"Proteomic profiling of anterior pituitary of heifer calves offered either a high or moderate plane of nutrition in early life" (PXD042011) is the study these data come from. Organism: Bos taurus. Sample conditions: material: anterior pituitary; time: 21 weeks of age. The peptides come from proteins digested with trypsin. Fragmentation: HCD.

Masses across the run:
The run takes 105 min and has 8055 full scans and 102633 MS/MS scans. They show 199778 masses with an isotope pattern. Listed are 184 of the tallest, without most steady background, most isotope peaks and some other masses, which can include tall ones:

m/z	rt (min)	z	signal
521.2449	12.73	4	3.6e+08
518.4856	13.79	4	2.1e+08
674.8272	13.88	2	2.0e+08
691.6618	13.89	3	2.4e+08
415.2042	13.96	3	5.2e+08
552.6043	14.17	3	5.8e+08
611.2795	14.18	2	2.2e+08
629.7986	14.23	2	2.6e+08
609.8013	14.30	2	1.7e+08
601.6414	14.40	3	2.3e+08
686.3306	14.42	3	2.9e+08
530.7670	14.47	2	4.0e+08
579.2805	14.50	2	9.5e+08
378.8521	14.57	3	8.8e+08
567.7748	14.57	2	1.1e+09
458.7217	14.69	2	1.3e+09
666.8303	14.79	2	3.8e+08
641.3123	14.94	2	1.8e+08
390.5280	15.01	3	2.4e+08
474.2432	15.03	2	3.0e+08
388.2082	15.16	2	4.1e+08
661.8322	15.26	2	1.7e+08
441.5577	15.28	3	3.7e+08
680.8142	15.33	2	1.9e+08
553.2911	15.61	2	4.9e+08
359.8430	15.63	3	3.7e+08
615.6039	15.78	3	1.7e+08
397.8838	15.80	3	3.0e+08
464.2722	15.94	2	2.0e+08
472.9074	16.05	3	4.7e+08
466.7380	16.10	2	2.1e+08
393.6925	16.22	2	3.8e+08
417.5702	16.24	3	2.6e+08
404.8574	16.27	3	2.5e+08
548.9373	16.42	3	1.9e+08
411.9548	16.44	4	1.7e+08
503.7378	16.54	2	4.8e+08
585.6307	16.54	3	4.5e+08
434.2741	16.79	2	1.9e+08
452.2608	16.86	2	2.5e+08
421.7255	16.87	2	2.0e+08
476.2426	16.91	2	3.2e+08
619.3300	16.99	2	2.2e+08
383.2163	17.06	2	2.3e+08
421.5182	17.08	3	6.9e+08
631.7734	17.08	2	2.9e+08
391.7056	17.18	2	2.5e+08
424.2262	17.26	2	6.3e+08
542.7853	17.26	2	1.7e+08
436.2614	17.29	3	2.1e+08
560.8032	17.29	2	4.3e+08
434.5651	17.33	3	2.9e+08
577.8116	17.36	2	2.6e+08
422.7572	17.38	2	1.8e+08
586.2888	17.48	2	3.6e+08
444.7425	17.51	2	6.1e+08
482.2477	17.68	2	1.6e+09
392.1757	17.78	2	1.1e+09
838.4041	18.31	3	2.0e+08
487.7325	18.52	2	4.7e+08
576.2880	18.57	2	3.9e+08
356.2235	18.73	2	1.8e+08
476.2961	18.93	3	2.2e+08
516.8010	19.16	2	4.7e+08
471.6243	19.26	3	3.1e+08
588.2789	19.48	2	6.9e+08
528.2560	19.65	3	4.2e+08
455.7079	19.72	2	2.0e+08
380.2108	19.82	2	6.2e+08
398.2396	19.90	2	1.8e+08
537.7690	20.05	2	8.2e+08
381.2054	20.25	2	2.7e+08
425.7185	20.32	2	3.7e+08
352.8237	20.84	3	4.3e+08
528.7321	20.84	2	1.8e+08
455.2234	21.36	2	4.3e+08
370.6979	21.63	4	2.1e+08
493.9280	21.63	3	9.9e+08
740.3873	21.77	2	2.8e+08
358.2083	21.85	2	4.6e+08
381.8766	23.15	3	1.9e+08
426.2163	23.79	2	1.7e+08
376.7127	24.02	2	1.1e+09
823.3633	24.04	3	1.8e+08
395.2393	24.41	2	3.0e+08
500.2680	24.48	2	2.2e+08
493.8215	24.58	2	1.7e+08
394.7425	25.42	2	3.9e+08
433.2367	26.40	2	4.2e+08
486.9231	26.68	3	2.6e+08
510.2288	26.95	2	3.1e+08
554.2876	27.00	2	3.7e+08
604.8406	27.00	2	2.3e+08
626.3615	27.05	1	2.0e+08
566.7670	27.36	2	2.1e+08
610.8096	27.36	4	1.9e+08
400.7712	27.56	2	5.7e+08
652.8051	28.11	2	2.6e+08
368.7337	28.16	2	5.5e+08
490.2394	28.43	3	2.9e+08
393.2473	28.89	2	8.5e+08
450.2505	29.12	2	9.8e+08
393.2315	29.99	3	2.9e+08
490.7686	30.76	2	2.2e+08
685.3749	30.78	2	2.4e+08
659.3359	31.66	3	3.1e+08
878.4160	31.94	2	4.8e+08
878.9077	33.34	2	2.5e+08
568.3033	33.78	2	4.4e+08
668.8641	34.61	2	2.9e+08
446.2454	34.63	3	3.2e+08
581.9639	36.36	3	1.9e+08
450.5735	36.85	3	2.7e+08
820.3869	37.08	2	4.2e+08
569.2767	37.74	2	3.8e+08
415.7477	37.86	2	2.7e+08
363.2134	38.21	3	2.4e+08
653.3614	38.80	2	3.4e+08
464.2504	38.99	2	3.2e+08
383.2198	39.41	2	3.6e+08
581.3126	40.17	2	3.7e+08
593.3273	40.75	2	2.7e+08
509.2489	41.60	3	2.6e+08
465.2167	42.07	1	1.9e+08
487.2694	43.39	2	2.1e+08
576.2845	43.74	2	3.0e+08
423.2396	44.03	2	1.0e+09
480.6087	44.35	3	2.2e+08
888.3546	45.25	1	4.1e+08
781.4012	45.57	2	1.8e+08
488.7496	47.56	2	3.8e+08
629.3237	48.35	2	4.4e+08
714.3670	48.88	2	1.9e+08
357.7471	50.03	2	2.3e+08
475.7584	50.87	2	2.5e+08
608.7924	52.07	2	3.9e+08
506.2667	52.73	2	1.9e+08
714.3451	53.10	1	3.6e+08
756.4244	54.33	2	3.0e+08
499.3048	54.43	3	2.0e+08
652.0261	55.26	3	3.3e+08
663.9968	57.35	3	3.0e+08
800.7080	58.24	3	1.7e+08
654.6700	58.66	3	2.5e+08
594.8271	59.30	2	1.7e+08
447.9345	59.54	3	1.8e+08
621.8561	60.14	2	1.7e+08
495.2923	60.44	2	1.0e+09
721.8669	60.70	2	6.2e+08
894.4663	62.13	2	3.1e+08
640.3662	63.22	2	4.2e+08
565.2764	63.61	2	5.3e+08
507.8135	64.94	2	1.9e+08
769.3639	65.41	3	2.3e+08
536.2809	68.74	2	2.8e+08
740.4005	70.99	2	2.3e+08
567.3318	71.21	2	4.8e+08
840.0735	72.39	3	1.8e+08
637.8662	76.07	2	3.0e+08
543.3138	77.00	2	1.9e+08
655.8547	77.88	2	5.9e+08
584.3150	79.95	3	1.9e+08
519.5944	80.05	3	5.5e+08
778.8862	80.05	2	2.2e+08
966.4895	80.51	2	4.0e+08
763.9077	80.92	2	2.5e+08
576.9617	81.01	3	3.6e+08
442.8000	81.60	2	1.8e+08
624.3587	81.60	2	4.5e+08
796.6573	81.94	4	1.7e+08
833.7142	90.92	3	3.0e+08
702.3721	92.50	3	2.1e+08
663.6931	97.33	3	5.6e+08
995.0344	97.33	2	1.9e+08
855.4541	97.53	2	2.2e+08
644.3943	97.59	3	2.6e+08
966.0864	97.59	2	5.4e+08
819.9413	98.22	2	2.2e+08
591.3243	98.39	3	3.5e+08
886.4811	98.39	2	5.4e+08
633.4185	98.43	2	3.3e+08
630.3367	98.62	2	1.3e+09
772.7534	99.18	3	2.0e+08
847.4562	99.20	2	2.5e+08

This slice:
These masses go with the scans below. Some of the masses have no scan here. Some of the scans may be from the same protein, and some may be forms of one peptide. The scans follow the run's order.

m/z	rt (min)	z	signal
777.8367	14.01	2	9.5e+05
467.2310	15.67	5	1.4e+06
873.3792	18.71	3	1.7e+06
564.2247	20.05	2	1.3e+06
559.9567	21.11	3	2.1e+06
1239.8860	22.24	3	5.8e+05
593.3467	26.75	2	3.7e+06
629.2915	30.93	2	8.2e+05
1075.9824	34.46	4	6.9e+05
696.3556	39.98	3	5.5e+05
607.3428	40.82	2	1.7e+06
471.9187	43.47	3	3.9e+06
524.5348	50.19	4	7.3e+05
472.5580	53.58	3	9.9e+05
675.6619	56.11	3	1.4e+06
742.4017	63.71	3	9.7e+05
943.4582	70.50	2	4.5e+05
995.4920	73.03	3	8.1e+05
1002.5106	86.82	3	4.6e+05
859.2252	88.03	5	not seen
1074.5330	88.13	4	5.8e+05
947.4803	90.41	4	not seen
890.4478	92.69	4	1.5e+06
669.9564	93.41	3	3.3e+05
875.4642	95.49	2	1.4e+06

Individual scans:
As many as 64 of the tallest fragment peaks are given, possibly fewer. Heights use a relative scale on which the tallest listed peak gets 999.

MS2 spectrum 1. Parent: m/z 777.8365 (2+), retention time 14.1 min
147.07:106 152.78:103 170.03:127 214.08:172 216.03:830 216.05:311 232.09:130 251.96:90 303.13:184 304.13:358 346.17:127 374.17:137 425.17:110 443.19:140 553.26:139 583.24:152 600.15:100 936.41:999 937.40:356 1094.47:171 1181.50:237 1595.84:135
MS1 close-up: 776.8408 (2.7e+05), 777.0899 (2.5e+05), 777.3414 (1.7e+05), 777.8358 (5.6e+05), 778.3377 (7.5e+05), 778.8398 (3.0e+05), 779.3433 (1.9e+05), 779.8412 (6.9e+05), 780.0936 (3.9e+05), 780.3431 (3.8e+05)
Ion assignments:
y5: 553.26
y10: 936.41
y12 +SA: 1094.47
y13 +S: 1181.50
b3 +SSG: 232.09
b4 +A: 303.13
b5 +A: 374.17
b3-H2O: 214.08
b6-H2O: 443.19
a5: 346.17
Proposed sequence: SSGAASSAPGGGDGGEYK, 90%
Source protein: RNA-binding protein 15 (A0AAA9RVE8)

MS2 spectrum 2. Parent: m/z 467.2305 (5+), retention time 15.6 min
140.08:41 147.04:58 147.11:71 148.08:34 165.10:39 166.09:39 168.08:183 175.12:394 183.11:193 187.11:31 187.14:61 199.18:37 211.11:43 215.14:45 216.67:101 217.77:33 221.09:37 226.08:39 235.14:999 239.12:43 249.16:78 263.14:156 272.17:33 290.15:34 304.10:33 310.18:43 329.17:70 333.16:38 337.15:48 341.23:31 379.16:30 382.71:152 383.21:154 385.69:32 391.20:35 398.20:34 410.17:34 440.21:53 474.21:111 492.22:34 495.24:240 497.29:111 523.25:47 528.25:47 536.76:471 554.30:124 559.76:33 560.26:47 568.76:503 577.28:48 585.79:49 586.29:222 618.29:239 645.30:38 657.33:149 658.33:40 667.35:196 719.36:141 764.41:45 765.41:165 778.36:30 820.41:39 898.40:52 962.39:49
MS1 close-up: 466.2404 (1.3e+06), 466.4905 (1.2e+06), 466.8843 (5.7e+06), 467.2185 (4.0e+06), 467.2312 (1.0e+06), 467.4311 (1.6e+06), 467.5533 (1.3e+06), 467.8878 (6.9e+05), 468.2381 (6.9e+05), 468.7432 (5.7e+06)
Ion assignments:
y1 +K: 147.11
y2 +Y: 310.18
b2 +YG: 221.09
b12-H2O^2+: 618.29
Proposed sequence: YGNQVGEHTLGPVHTHSAHYK, 60%
Source protein: Primary amine oxidase, liver isozyme (Q29437), if the peptide is right

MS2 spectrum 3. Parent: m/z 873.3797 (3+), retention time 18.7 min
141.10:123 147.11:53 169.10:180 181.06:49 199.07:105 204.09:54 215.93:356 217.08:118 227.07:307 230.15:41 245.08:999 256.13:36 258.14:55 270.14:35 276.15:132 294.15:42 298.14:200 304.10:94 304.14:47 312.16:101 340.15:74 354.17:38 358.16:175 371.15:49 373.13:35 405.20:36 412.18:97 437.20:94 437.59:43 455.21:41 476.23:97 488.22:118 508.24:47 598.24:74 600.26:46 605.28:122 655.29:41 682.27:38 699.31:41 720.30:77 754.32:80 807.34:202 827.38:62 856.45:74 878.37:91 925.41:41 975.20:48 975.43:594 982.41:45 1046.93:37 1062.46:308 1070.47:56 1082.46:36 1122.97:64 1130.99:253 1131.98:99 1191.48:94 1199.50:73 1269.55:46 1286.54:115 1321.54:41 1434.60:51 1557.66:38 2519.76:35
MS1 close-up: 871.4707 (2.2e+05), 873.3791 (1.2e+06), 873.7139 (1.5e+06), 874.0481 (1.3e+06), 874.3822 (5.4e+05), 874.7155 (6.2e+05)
Ion assignments:
y1 +K: 147.11
y2 +E: 276.15
y3 +E: 405.20
y4 +A: 476.23
y5 +E: 605.28
y6 +D: 720.30
y7 +S: 807.34
y8 +A: 878.37
y9 +P: 975.43
y9^2+: 488.22
y10 +S: 1062.46
y11 +E: 1191.48
y13 +NE: 1434.60
y17^2+: 925.41
y18^2+ +N: 982.41
y19^2+ +E: 1046.93
y20^2+ +A: 1082.46
y21^2+ +P: 1130.99
y21^3+: 754.32
b2 +ED: 245.08
b3 +L: 358.16
b4 +P: 455.21
b6 +AE: 655.29
y2-H2O: 258.14
b2-H2O: 227.07
b3-H2O: 340.15
b4-H2O: 437.20
b5-H2O: 508.24
a2: 217.08
PA-CO internal: 141.10
PA internal: 169.10
TK internal: 230.15
SPA internal: 256.13
PAE internal: 298.14
PASD internal: 371.15
NEE internal: 373.13
PAEN internal: 412.18
PAENGE internal: 598.24
Proposed sequence: EDLPAENGETKNEESPASDEAEEK, 99%
Source protein: Non-histone chromosomal protein HMG-14 (HMGN1, P02316)

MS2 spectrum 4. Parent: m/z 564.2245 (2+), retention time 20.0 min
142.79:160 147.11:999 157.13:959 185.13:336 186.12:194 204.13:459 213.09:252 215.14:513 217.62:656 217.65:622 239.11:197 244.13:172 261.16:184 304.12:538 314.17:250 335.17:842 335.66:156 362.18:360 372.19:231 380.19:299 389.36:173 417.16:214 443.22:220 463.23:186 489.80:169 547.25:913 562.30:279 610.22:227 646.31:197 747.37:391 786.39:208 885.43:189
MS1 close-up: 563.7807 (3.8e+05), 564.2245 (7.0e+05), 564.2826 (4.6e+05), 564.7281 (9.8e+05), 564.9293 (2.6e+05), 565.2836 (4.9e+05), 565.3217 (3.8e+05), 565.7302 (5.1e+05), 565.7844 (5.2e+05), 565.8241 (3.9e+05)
Ion assignments: no assignments
Proposed sequence: no peptide assigned

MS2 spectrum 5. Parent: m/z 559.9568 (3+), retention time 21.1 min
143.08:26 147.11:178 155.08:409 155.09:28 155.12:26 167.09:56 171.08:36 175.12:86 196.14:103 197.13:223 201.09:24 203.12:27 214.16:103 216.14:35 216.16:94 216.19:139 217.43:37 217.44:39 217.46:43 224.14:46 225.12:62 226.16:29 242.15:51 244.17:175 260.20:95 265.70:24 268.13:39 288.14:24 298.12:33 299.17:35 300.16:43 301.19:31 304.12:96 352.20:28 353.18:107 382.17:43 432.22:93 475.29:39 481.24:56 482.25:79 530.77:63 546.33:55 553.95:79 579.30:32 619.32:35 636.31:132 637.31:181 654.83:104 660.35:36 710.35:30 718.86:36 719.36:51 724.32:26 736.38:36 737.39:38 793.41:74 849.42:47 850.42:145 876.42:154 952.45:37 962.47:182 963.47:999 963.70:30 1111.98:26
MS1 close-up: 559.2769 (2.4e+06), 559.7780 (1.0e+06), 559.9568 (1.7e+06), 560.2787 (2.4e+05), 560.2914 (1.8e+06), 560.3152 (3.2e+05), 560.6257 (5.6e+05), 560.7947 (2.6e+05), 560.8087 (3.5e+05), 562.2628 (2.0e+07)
Ion assignments:
y1 +K: 147.11
y2 +L: 260.20
y4 +TN: 475.29
y5 +A: 546.33
y10^2+: 619.32
y11^2+ +A: 654.83
y12^2+ +Q: 718.86
b2 +QL: 242.15
y12-NH3^2+: 710.35
b2-H2O: 224.14
b2-NH3: 225.12
b3-H2O: 352.20
b3-NH3: 353.18
b8-NH3: 952.45
a2: 214.16
prec-H2O^3+: 553.95
y12^2+ 13C: 719.36
Proposed sequence: QLQAERDQYATNLK, 99%
Source protein: Golgin A2 (GOLGA2, A0A3Q1LTM9)

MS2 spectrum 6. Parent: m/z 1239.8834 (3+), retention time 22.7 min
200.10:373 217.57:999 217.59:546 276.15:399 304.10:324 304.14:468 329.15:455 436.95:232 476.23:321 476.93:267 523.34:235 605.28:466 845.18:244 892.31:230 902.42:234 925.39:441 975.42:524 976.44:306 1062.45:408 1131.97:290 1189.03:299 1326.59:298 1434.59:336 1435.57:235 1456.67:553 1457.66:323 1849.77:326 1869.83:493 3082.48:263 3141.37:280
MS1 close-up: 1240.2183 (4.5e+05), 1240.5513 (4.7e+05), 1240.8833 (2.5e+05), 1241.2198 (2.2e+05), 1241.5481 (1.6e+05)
Against scan 3, the neutral mass is about 1099.51 Da heavier. The peaks in common include that scan's y2, y4, y5, y9, y10, y13 and y17^2+.
Ion assignments:
y2 +EK: 276.15
y4 +AE: 476.23
y5 +E: 605.28
y9: 975.42
y10 +S: 1062.45
y13 +NEE: 1434.59
y17: 1849.77
y17^2+: 925.39
b2 +QA: 200.10
b3 +E: 329.15
b13: 1456.67
b12-NH3: 1326.59
Proposed sequence: QAEVANQETKEDLPAEN(deam)GETKNEESPASDEAEEK, 85% or QAEVAN(deam)QETKEDLPAENGETKNEESPASDEAEEK, 5%
Source protein: Non-histone chromosomal protein HMG-14 (HMGN1, P02316)

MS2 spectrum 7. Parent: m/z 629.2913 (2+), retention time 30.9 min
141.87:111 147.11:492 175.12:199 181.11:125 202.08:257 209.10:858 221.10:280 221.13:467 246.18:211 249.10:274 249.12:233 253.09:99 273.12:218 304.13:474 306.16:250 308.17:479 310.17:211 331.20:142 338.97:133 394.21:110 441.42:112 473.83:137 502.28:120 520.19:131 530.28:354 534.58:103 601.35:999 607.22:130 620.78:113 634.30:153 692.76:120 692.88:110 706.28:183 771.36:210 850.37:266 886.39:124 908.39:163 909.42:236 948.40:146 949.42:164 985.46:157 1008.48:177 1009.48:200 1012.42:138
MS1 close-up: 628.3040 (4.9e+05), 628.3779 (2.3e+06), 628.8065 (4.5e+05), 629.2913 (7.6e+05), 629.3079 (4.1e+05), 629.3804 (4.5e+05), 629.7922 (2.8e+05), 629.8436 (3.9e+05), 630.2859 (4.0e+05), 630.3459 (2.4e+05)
Ion assignments:
y1 +K: 147.11
y2 +Y: 310.17
y8: 1009.48
b2 +(pyro)-QH: 249.10
b6: 706.28
b8 +LE: 948.40
a2: 221.10
prec-NH3^2+: 620.78
Proposed sequence: (pyro)-QHNEDVLEYK, 99%
Source protein: NADH dehydrogenase [ubiquinone] 1 subunit C1, mitochondrial (NDUFC1, Q02376)

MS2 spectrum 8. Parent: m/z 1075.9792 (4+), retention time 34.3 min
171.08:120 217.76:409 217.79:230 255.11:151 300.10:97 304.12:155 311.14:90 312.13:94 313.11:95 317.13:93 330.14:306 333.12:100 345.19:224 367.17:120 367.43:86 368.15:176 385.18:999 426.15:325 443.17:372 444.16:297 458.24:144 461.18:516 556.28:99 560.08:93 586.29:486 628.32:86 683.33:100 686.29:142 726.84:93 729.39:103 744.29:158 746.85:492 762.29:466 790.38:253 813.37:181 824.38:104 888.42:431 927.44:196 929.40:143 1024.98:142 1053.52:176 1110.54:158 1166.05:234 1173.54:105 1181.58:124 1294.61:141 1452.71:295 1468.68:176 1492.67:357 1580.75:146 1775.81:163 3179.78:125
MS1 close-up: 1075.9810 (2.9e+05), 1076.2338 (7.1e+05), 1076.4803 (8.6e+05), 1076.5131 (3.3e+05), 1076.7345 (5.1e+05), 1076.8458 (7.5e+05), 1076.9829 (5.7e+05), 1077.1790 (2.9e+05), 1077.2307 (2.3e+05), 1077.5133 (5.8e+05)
Ion assignments: no assignments
Proposed sequence: not identified

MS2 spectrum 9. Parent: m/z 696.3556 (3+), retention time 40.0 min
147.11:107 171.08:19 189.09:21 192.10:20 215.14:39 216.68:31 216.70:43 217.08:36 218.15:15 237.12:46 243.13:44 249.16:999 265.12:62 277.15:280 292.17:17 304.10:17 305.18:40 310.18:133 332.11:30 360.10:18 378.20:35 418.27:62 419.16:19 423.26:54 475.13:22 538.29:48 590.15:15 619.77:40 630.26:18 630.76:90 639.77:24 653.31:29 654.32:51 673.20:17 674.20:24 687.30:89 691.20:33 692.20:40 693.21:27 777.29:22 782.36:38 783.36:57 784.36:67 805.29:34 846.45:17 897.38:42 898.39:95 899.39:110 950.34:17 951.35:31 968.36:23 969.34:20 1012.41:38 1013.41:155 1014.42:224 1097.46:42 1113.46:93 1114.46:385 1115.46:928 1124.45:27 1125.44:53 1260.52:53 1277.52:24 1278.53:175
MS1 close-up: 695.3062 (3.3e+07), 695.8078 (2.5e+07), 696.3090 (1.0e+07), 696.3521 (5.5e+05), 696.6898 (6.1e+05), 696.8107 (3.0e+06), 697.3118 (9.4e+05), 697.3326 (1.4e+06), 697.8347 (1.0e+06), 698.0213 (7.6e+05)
Ion assignments:
y1 +K: 147.11
y7: 846.45
b2 +IE: 243.13
a2: 215.14
Proposed sequence: IEELKQENQETLDQLEK, 60%
Source protein: Golgin A2 (GOLGA2, A0A3Q1LTM9), if the peptide is right
Probable second peptide in the scan: LYTDDEDDIYK (2+, m/z 695.31): b2 277.15, y2 310.18, b3 378.20, y3 423.26, y4 538.29, y5 653.31, y6 782.36, y7 897.38, y8 1012.41, y9 1113.46

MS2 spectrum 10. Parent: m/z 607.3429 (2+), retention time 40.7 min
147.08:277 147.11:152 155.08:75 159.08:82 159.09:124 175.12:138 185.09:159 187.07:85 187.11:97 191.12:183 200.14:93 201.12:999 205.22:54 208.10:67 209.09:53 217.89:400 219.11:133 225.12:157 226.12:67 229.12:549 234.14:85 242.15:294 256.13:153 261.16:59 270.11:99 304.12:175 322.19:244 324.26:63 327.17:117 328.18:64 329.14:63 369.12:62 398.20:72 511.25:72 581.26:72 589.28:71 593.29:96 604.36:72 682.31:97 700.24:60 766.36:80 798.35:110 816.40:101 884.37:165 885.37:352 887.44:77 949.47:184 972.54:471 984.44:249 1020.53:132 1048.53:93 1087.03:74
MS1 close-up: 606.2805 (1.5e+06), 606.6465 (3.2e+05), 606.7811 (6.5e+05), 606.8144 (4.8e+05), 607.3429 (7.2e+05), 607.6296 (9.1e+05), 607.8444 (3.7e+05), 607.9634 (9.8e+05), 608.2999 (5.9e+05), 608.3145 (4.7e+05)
Ion assignments:
y1 +K: 147.11
y6: 604.36
y10: 972.54
b2 +LQ: 242.15
b5 +PGD: 511.25
b2-NH3: 225.12
b6-NH3: 593.29
Proposed sequence: LQPGDVAAITTK, 90%
Source protein: SKI2 subunit of superkiller complex (SKIC2, A0ABI0P467)

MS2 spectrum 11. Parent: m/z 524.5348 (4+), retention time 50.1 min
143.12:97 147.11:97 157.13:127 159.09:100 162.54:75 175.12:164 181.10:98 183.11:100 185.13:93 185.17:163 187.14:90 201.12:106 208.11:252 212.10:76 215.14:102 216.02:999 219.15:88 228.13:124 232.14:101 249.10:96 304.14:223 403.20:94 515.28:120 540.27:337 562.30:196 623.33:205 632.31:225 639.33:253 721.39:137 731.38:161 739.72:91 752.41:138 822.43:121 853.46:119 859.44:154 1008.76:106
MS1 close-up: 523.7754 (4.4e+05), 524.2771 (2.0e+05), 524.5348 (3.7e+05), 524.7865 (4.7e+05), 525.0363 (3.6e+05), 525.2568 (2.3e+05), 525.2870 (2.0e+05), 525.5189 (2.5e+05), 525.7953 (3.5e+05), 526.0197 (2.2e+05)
Ion assignments:
y1 +R: 175.12
y2 +G: 232.14
y4 +NG: 403.20
y5 +H: 540.27
y6 +V: 639.33
y7 +L: 752.41
y8 +T: 853.46
y11^2+ +AAQ: 562.30
b5: 632.31
b6 +V: 731.38
b7 +Q: 859.44
a2: 219.15
Proposed sequence: VFRDNVQLAAQTLVHNGGR, 99%
Source protein: Negative regulator of ubiquitin like proteins 1 (NUB1, A0ABI0NXB6)

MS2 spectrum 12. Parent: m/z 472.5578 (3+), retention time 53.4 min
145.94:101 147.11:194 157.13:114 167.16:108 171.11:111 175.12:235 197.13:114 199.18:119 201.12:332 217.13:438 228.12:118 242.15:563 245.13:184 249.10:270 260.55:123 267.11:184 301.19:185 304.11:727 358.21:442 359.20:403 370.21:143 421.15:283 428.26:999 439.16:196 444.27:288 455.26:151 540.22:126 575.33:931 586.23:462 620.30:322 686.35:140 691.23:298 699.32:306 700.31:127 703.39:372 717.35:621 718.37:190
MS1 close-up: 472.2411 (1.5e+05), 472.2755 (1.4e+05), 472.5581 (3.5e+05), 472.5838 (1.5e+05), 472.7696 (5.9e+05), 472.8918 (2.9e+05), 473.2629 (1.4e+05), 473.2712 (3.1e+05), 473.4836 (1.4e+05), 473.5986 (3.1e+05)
Ion assignments:
y1 +K: 147.11
y3 +PG: 301.19
y4 +G: 358.21
y6 +FD: 620.30
y7 +P: 717.35
b2 +EH: 267.11
b4 +GD: 439.16
b5 +F: 586.23
b6 +L: 699.32
b2-H2O: 249.10
b4-H2O: 421.15
Proposed sequence: EHGDFLPFDGPGK, 99%
Source protein: Stromelysin-1 (MMP3, F1MTX6)

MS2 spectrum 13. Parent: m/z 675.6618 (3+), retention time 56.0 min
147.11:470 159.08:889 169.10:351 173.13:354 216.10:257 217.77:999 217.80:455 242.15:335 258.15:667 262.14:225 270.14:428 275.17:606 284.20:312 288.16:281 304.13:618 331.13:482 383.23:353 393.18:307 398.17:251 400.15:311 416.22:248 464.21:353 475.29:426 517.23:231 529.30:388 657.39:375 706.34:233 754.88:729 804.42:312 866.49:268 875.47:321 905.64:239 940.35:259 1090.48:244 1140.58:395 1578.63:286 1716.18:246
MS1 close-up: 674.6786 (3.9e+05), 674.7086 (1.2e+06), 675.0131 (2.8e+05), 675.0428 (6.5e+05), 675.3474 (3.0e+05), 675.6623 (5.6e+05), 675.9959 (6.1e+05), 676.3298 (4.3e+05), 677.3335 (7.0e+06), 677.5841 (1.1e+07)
Ion assignments:
y1 +K: 147.11
y2 +D: 262.14
y3 +M: 393.18
y4 +A: 464.21
y7 +LQV: 804.42
y8 +A: 875.47
y10 +HQ: 1140.58
y13^2+ +AEA: 706.34
y14^2+ +P: 754.88
b2 +TG: 159.08
b3 +G: 216.10
b4 +D: 331.13
b6 +SV: 517.23
b5-H2O: 400.15
Proposed sequence: TGGDSVPAEAHQALQVAMDK, 99%
Source protein: Golgin A2 (GOLGA2, A0A3Q1LTM9)

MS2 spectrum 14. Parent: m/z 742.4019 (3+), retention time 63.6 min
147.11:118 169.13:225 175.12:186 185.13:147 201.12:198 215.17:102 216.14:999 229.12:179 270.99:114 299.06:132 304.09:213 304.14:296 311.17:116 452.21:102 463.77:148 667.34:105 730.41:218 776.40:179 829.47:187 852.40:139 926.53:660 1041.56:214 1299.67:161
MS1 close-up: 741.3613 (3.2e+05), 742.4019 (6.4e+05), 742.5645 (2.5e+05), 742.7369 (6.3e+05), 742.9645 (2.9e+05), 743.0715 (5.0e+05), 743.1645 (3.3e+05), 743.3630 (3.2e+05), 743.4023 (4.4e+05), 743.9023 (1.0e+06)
Ion assignments:
y1 +K: 147.11
y6: 730.41
y7 +V: 829.47
y8 +P: 926.53
y8^2+: 463.77
y9 +D: 1041.56
b2 +LA: 185.13
b8: 776.40
b13: 1299.67
PVNDLQ internal: 667.34
Proposed sequence: LAQAHPTGPPTLDPVNDLQLK, 90%
Source protein: SKI2 subunit of superkiller complex (SKIC2, A0ABI0P467)

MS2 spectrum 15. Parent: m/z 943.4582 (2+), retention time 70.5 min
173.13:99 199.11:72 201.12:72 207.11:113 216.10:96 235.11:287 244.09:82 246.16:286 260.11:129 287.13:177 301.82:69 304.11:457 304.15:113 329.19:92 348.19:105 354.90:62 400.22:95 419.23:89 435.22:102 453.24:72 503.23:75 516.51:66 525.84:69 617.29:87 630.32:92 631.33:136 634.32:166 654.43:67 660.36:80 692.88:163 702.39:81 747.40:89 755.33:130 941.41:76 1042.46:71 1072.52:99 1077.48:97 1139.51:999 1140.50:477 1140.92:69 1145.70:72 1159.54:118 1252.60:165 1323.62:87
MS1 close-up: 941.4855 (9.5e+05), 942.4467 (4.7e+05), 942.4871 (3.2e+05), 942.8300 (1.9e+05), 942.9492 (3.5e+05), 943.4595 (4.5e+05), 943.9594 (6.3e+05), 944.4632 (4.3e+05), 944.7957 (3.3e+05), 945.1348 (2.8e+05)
Ion assignments:
y2 +AR: 246.16
y7: 755.33
y8 +W: 941.41
y9 +T: 1042.46
y10 +P: 1139.51
y11 +L: 1252.60
y12 +A: 1323.62
b2 +AY: 235.11
b3 +L: 348.19
b4 +S: 435.22
b6 +QA: 634.32
b7 +L: 747.40
b6-NH3: 617.29
a2: 207.11
LS-CO internal: 173.13
PT internal: 199.11
LS internal: 201.12
SQ internal: 216.10
SQA internal: 287.13
LSQA internal: 400.22
Proposed sequence: AYLSQALPTWGYSSDAR, 99%
Source protein: F-box only protein 7 (FBXO7, Q2T9S7)

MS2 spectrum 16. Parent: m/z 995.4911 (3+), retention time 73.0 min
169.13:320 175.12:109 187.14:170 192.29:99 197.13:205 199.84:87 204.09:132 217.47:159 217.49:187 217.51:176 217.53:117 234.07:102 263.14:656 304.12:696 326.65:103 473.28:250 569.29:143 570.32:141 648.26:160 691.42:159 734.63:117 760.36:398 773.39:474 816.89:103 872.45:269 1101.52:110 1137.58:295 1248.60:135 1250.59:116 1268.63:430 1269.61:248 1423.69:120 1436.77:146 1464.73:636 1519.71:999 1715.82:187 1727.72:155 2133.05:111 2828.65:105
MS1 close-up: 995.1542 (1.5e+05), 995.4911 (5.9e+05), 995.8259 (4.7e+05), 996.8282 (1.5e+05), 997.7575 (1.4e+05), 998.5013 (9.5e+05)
Ion assignments:
y1 +R: 175.12
y4 +GQL: 473.28
y7 +GQD: 773.39
y8 +V: 872.45
y10 +ND: 1101.52
y11 +F: 1248.60
y14 +PSS: 1519.71
y14^2+: 760.36
y16 +PV: 1715.82
b11: 1137.58
b11^2+: 569.29
b12 +M: 1268.63
b14 +PV: 1464.73
b12-H2O: 1250.59
PV-CO internal: 169.13
PV internal: 197.13
PSSFND internal: 648.26
Proposed sequence: APLRESGPTLDMPVPSSFNDVGQDGQLR via the M+1 peak, 90%
Source protein: Beta-glucuronidase (GUSB, A3KMY8)

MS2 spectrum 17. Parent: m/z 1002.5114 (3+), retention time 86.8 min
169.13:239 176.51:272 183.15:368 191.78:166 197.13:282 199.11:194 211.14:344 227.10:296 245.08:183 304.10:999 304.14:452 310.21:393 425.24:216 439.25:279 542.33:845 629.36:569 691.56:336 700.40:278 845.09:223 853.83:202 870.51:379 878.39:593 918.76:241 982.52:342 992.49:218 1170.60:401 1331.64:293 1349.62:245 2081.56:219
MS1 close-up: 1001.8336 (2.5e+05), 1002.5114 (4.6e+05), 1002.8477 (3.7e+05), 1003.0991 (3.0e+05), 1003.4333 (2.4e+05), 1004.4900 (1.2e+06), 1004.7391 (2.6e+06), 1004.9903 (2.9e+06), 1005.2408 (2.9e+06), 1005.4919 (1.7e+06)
Ion assignments:
y5: 542.33
y6 +S: 629.36
y7 +A: 700.40
y9 +GL: 870.51
y12 +NGE: 1170.60
b9: 982.52
Proposed sequence: QLSQQLNGLVSESSSYINGEGLASPANIK via the M+1 peak, 55%
Source protein: Golgin A2 (GOLGA2, A0A3Q1LTM9), if the peptide is right

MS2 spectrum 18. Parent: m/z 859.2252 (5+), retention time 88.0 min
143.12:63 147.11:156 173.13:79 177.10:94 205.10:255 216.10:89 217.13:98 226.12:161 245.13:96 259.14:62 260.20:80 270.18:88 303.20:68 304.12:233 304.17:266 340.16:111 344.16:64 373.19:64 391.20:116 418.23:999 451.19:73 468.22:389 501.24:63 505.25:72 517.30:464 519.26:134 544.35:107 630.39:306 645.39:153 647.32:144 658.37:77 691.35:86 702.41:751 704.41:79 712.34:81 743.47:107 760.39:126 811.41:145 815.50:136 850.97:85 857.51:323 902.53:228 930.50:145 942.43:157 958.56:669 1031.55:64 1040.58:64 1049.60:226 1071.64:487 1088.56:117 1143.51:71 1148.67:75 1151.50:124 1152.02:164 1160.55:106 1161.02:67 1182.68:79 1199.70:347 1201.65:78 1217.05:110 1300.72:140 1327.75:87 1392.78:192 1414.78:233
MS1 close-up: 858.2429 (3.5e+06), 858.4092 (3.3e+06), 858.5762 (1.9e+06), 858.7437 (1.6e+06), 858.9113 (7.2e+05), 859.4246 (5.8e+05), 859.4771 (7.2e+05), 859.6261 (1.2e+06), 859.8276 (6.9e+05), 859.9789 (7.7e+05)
Ion assignments:
y1 +K: 147.11
y2 +I: 260.20
y5 +GQV: 544.35
y6 +T: 645.39
y7 +G: 702.41
y8 +L: 815.50
y9 +S: 902.53
y10 +F: 1049.60
y11 +V: 1148.67
y13 +PF: 1392.78
y17^2+: 930.50
b17^2+: 942.43
b22^2+: 1217.05
b21-H2O^2+: 1151.50
GTG internal: 216.10
PQN internal: 340.16
GTGQ internal: 344.16
QPF internal: 373.19
PQNQ internal: 468.22
PQNQPF internal: 712.34
Proposed sequence: GDVLHMHYTGKLEDGTEFDSSLPQNQPFVFSLGTGQVIK, 90%
Source protein: Peptidyl-prolyl cis-trans isomerase FKBP2 (FKBP2, Q32PA9)

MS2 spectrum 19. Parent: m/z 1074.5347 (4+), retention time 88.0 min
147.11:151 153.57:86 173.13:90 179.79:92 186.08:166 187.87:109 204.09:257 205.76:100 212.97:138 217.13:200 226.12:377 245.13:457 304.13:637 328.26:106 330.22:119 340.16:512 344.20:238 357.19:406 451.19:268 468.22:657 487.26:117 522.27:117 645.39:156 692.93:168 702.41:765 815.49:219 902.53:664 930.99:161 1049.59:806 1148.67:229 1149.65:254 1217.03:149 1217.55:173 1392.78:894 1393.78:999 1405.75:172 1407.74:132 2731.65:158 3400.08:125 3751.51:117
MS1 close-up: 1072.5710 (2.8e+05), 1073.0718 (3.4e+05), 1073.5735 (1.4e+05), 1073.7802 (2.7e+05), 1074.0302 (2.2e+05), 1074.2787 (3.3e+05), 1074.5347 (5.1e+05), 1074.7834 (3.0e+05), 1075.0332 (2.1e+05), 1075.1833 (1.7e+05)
Ion assignments:
y1 +K: 147.11
y6: 645.39
y7 +G: 702.41
y8 +L: 815.49
y9 +S: 902.53
y10 +F: 1049.59
y11 +V: 1148.67
y13 +PF: 1392.78
b5: 522.27
b8-H2O^2+: 468.22
PQN internal: 340.16
PFV internal: 344.20
y13 13C: 1393.78
Proposed sequence: GDVLHMHYTGKLEDGTEFDSSLPQNQPFVFSLGTGQVIK via the M+3 peak, 45% or GDVLHMHYTGKLEDGTEFDSSLPQN(deam)QPFVFSLGTGQVIK via the M+2 peak, 10%
Source protein: Peptidyl-prolyl cis-trans isomerase FKBP2 (FKBP2, Q32PA9), if the peptide is right

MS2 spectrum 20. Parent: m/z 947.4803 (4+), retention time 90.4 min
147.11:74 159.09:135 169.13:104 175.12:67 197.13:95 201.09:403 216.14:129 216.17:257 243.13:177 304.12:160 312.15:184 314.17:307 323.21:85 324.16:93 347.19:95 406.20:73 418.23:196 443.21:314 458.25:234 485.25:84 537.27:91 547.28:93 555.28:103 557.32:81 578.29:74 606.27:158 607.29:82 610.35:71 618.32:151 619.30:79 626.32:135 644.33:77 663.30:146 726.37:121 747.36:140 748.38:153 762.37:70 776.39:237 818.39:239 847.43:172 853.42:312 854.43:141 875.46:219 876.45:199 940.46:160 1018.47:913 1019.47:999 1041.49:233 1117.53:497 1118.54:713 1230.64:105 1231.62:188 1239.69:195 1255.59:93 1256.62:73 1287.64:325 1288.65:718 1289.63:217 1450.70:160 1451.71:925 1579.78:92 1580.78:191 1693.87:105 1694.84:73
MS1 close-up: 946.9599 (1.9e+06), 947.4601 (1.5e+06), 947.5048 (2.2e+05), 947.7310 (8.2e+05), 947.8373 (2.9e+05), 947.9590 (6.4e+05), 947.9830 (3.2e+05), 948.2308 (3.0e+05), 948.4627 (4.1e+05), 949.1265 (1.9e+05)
Ion assignments:
y1 +R: 175.12
y3 +FY: 485.25
y7: 853.42
y8 +S: 940.46
y9 +T: 1041.49
y11 +DV: 1255.59
y13 +PV: 1451.71
y13^2+: 726.37
b2 +EA: 201.09
b7: 644.33
y11-H2O^2+: 619.30
b6-H2O: 555.28
b7-H2O: 626.32
PVD internal: 312.15
PPK internal: 323.21
PPE internal: 324.16
imm W: 159.09
Proposed sequence: EAATTVAPPEPPKPPPQEQWAIPVDVTSPVGDFYR, 90%
Source protein: SKI2 subunit of superkiller complex (SKIC2, A0ABI0P467)
Probable second peptide in the scan: AELEYGLVAEAEAEAAEK (2+, m/z 946.96): y1 147.11, b3 314.17, y3 347.19, y4 418.23, b4 443.21, y5 547.28, b6 663.30, b7 776.39, y8 818.39, b8 875.46, y10 1018.47, y13 1287.64

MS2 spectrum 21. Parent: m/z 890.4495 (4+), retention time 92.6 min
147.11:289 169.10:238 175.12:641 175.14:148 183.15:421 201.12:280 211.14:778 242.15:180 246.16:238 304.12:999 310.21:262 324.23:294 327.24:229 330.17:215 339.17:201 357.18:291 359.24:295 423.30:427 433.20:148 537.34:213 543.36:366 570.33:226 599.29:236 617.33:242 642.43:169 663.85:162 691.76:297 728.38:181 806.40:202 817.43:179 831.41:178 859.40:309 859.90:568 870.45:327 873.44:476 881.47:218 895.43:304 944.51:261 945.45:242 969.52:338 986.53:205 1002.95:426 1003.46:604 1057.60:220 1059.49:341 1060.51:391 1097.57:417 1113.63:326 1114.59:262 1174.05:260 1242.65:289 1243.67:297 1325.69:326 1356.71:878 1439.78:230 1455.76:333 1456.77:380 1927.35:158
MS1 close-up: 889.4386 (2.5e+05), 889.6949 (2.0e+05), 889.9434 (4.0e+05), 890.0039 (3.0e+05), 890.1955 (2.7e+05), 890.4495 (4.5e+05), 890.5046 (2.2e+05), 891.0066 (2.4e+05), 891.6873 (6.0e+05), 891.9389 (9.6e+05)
Ion assignments:
y1 +R: 175.12
y3 +EE: 433.20
y5 +AL: 617.33
y7 +QQ: 873.44
y8 +L: 986.53
y9 +Q: 1114.59
y10 +Q: 1242.65
b8: 944.51
b9 +L: 1057.60
y9-NH3: 1097.57
y14-NH3^2+: 806.40
Proposed sequence: KLEMSELLLQQFSSQPAPDSSQQLQQALEER, 90%
Source protein: Golgin A2 (GOLGA2, A0A3Q1LTM9)

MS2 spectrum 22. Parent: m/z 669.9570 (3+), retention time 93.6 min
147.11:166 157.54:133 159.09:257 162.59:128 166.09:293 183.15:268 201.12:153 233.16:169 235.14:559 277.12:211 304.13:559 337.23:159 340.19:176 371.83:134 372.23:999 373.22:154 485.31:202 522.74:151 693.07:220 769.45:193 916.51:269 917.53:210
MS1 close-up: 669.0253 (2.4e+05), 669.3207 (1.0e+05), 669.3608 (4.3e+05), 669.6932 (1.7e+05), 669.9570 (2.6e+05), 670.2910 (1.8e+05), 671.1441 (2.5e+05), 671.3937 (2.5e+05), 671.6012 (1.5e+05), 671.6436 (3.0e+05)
Ion assignments: no assignments
Proposed sequence: no peptide assigned

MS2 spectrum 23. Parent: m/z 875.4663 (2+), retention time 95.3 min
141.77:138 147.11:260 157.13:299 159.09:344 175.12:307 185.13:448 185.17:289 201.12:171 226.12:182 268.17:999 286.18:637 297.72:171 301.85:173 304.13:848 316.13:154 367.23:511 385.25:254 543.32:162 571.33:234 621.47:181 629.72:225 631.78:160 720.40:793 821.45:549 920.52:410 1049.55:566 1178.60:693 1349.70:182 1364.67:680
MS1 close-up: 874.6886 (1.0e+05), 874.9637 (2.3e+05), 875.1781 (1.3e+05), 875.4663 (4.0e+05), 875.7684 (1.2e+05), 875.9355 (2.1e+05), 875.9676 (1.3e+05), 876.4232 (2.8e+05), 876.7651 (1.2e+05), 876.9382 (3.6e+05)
Ion assignments:
y1 +R: 175.12
y6: 720.40
y7 +T: 821.45
y8 +V: 920.52
y9 +E: 1049.55
y10 +E: 1178.60
y11 +W: 1364.67
b2 +AL: 185.13
b3 +T: 286.18
b4 +V: 385.25
b5 +W: 571.33
b3-H2O: 268.17
b4-H2O: 367.23
a2: 157.13
TV internal: 201.12
WE internal: 316.13
imm W: 159.09
Proposed sequence: ALTVWEEVTPLTFSR via the M+1 peak, 99%
Source protein: Stromelysin-1 (MMP3, F1MTX6)

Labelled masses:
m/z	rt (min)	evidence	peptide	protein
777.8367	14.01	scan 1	SSGAASSAPGGGDGGEYK	RNA-binding protein 15 (A0AAA9RVE8)
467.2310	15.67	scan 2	YGNQVGEHTLGPVHTHSAHYK (uncertain)	Primary amine oxidase, liver isozyme (Q29437), if the peptide is right
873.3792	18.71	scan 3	EDLPAENGETKNEESPASDEAEEK	HMGN1
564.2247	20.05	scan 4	unknown	-
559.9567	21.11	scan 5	QLQAERDQYATNLK	GOLGA2
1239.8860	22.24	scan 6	QAEVANQETKEDLPAEN(deam)GETKNEESPASDEAEEK	HMGN1
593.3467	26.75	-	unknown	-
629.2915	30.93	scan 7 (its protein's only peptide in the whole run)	(pyro)-QHNEDVLEYK	NDUFC1 (rests on one peptide)
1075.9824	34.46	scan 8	unknown	-
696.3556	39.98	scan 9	IEELKQENQETLDQLEK (uncertain)	GOLGA2, if the peptide is right
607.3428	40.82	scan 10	LQPGDVAAITTK	SKIC2
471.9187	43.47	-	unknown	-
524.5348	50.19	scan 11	VFRDNVQLAAQTLVHNGGR	NUB1
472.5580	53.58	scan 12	EHGDFLPFDGPGK	MMP3
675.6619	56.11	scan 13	TGGDSVPAEAHQALQVAMDK	GOLGA2
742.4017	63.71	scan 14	LAQAHPTGPPTLDPVNDLQLK	SKIC2
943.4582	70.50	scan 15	AYLSQALPTWGYSSDAR	FBXO7
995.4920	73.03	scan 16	APLRESGPTLDMPVPSSFNDVGQDGQLR via the M+1 peak	GUSB
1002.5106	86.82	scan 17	QLSQQLNGLVSESSSYINGEGLASPANIK via the M+1 peak (uncertain)	GOLGA2, if the peptide is right
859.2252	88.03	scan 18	GDVLHMHYTGKLEDGTEFDSSLPQNQPFVFSLGTGQVIK	FKBP2
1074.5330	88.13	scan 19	GDVLHMHYTGKLEDGTEFDSSLPQNQPFVFSLGTGQVIK via the M+3 peak (only a guess)	FKBP2, if the peptide is right
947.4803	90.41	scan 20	EAATTVAPPEPPKPPPQEQWAIPVDVTSPVGDFYR	SKIC2
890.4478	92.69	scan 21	KLEMSELLLQQFSSQPAPDSSQQLQQALEER	GOLGA2
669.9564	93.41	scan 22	unknown	-
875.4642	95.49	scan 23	ALTVWEEVTPLTFSR via the M+1 peak	MMP3

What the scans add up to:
- Scans 3 and 6: 2 peptides of Non-histone chromosomal protein HMG-14 (HMGN1, P02316). These scans cover residues 63-96 of its 101 residues.
- Scans 5, 13 and 21: 3 peptides of Golgin A2 (GOLGA2, A0A3Q1LTM9). These scans cover residues 375-405, 421-434 and 819-838 of its 1032 residues. Scans 9 and 17 may belong here too.
- Scans 10, 14 and 20: 3 peptides of SKI2 subunit of superkiller complex (SKIC2, A0ABI0P467). These scans cover residues 264-298, 920-931 and 971-991 of its 1246 residues.
- Scans 12 and 23: 2 peptides of Stromelysin-1 (MMP3, F1MTX6). These scans cover residues 137-151 and 167-179 of its 477 residues.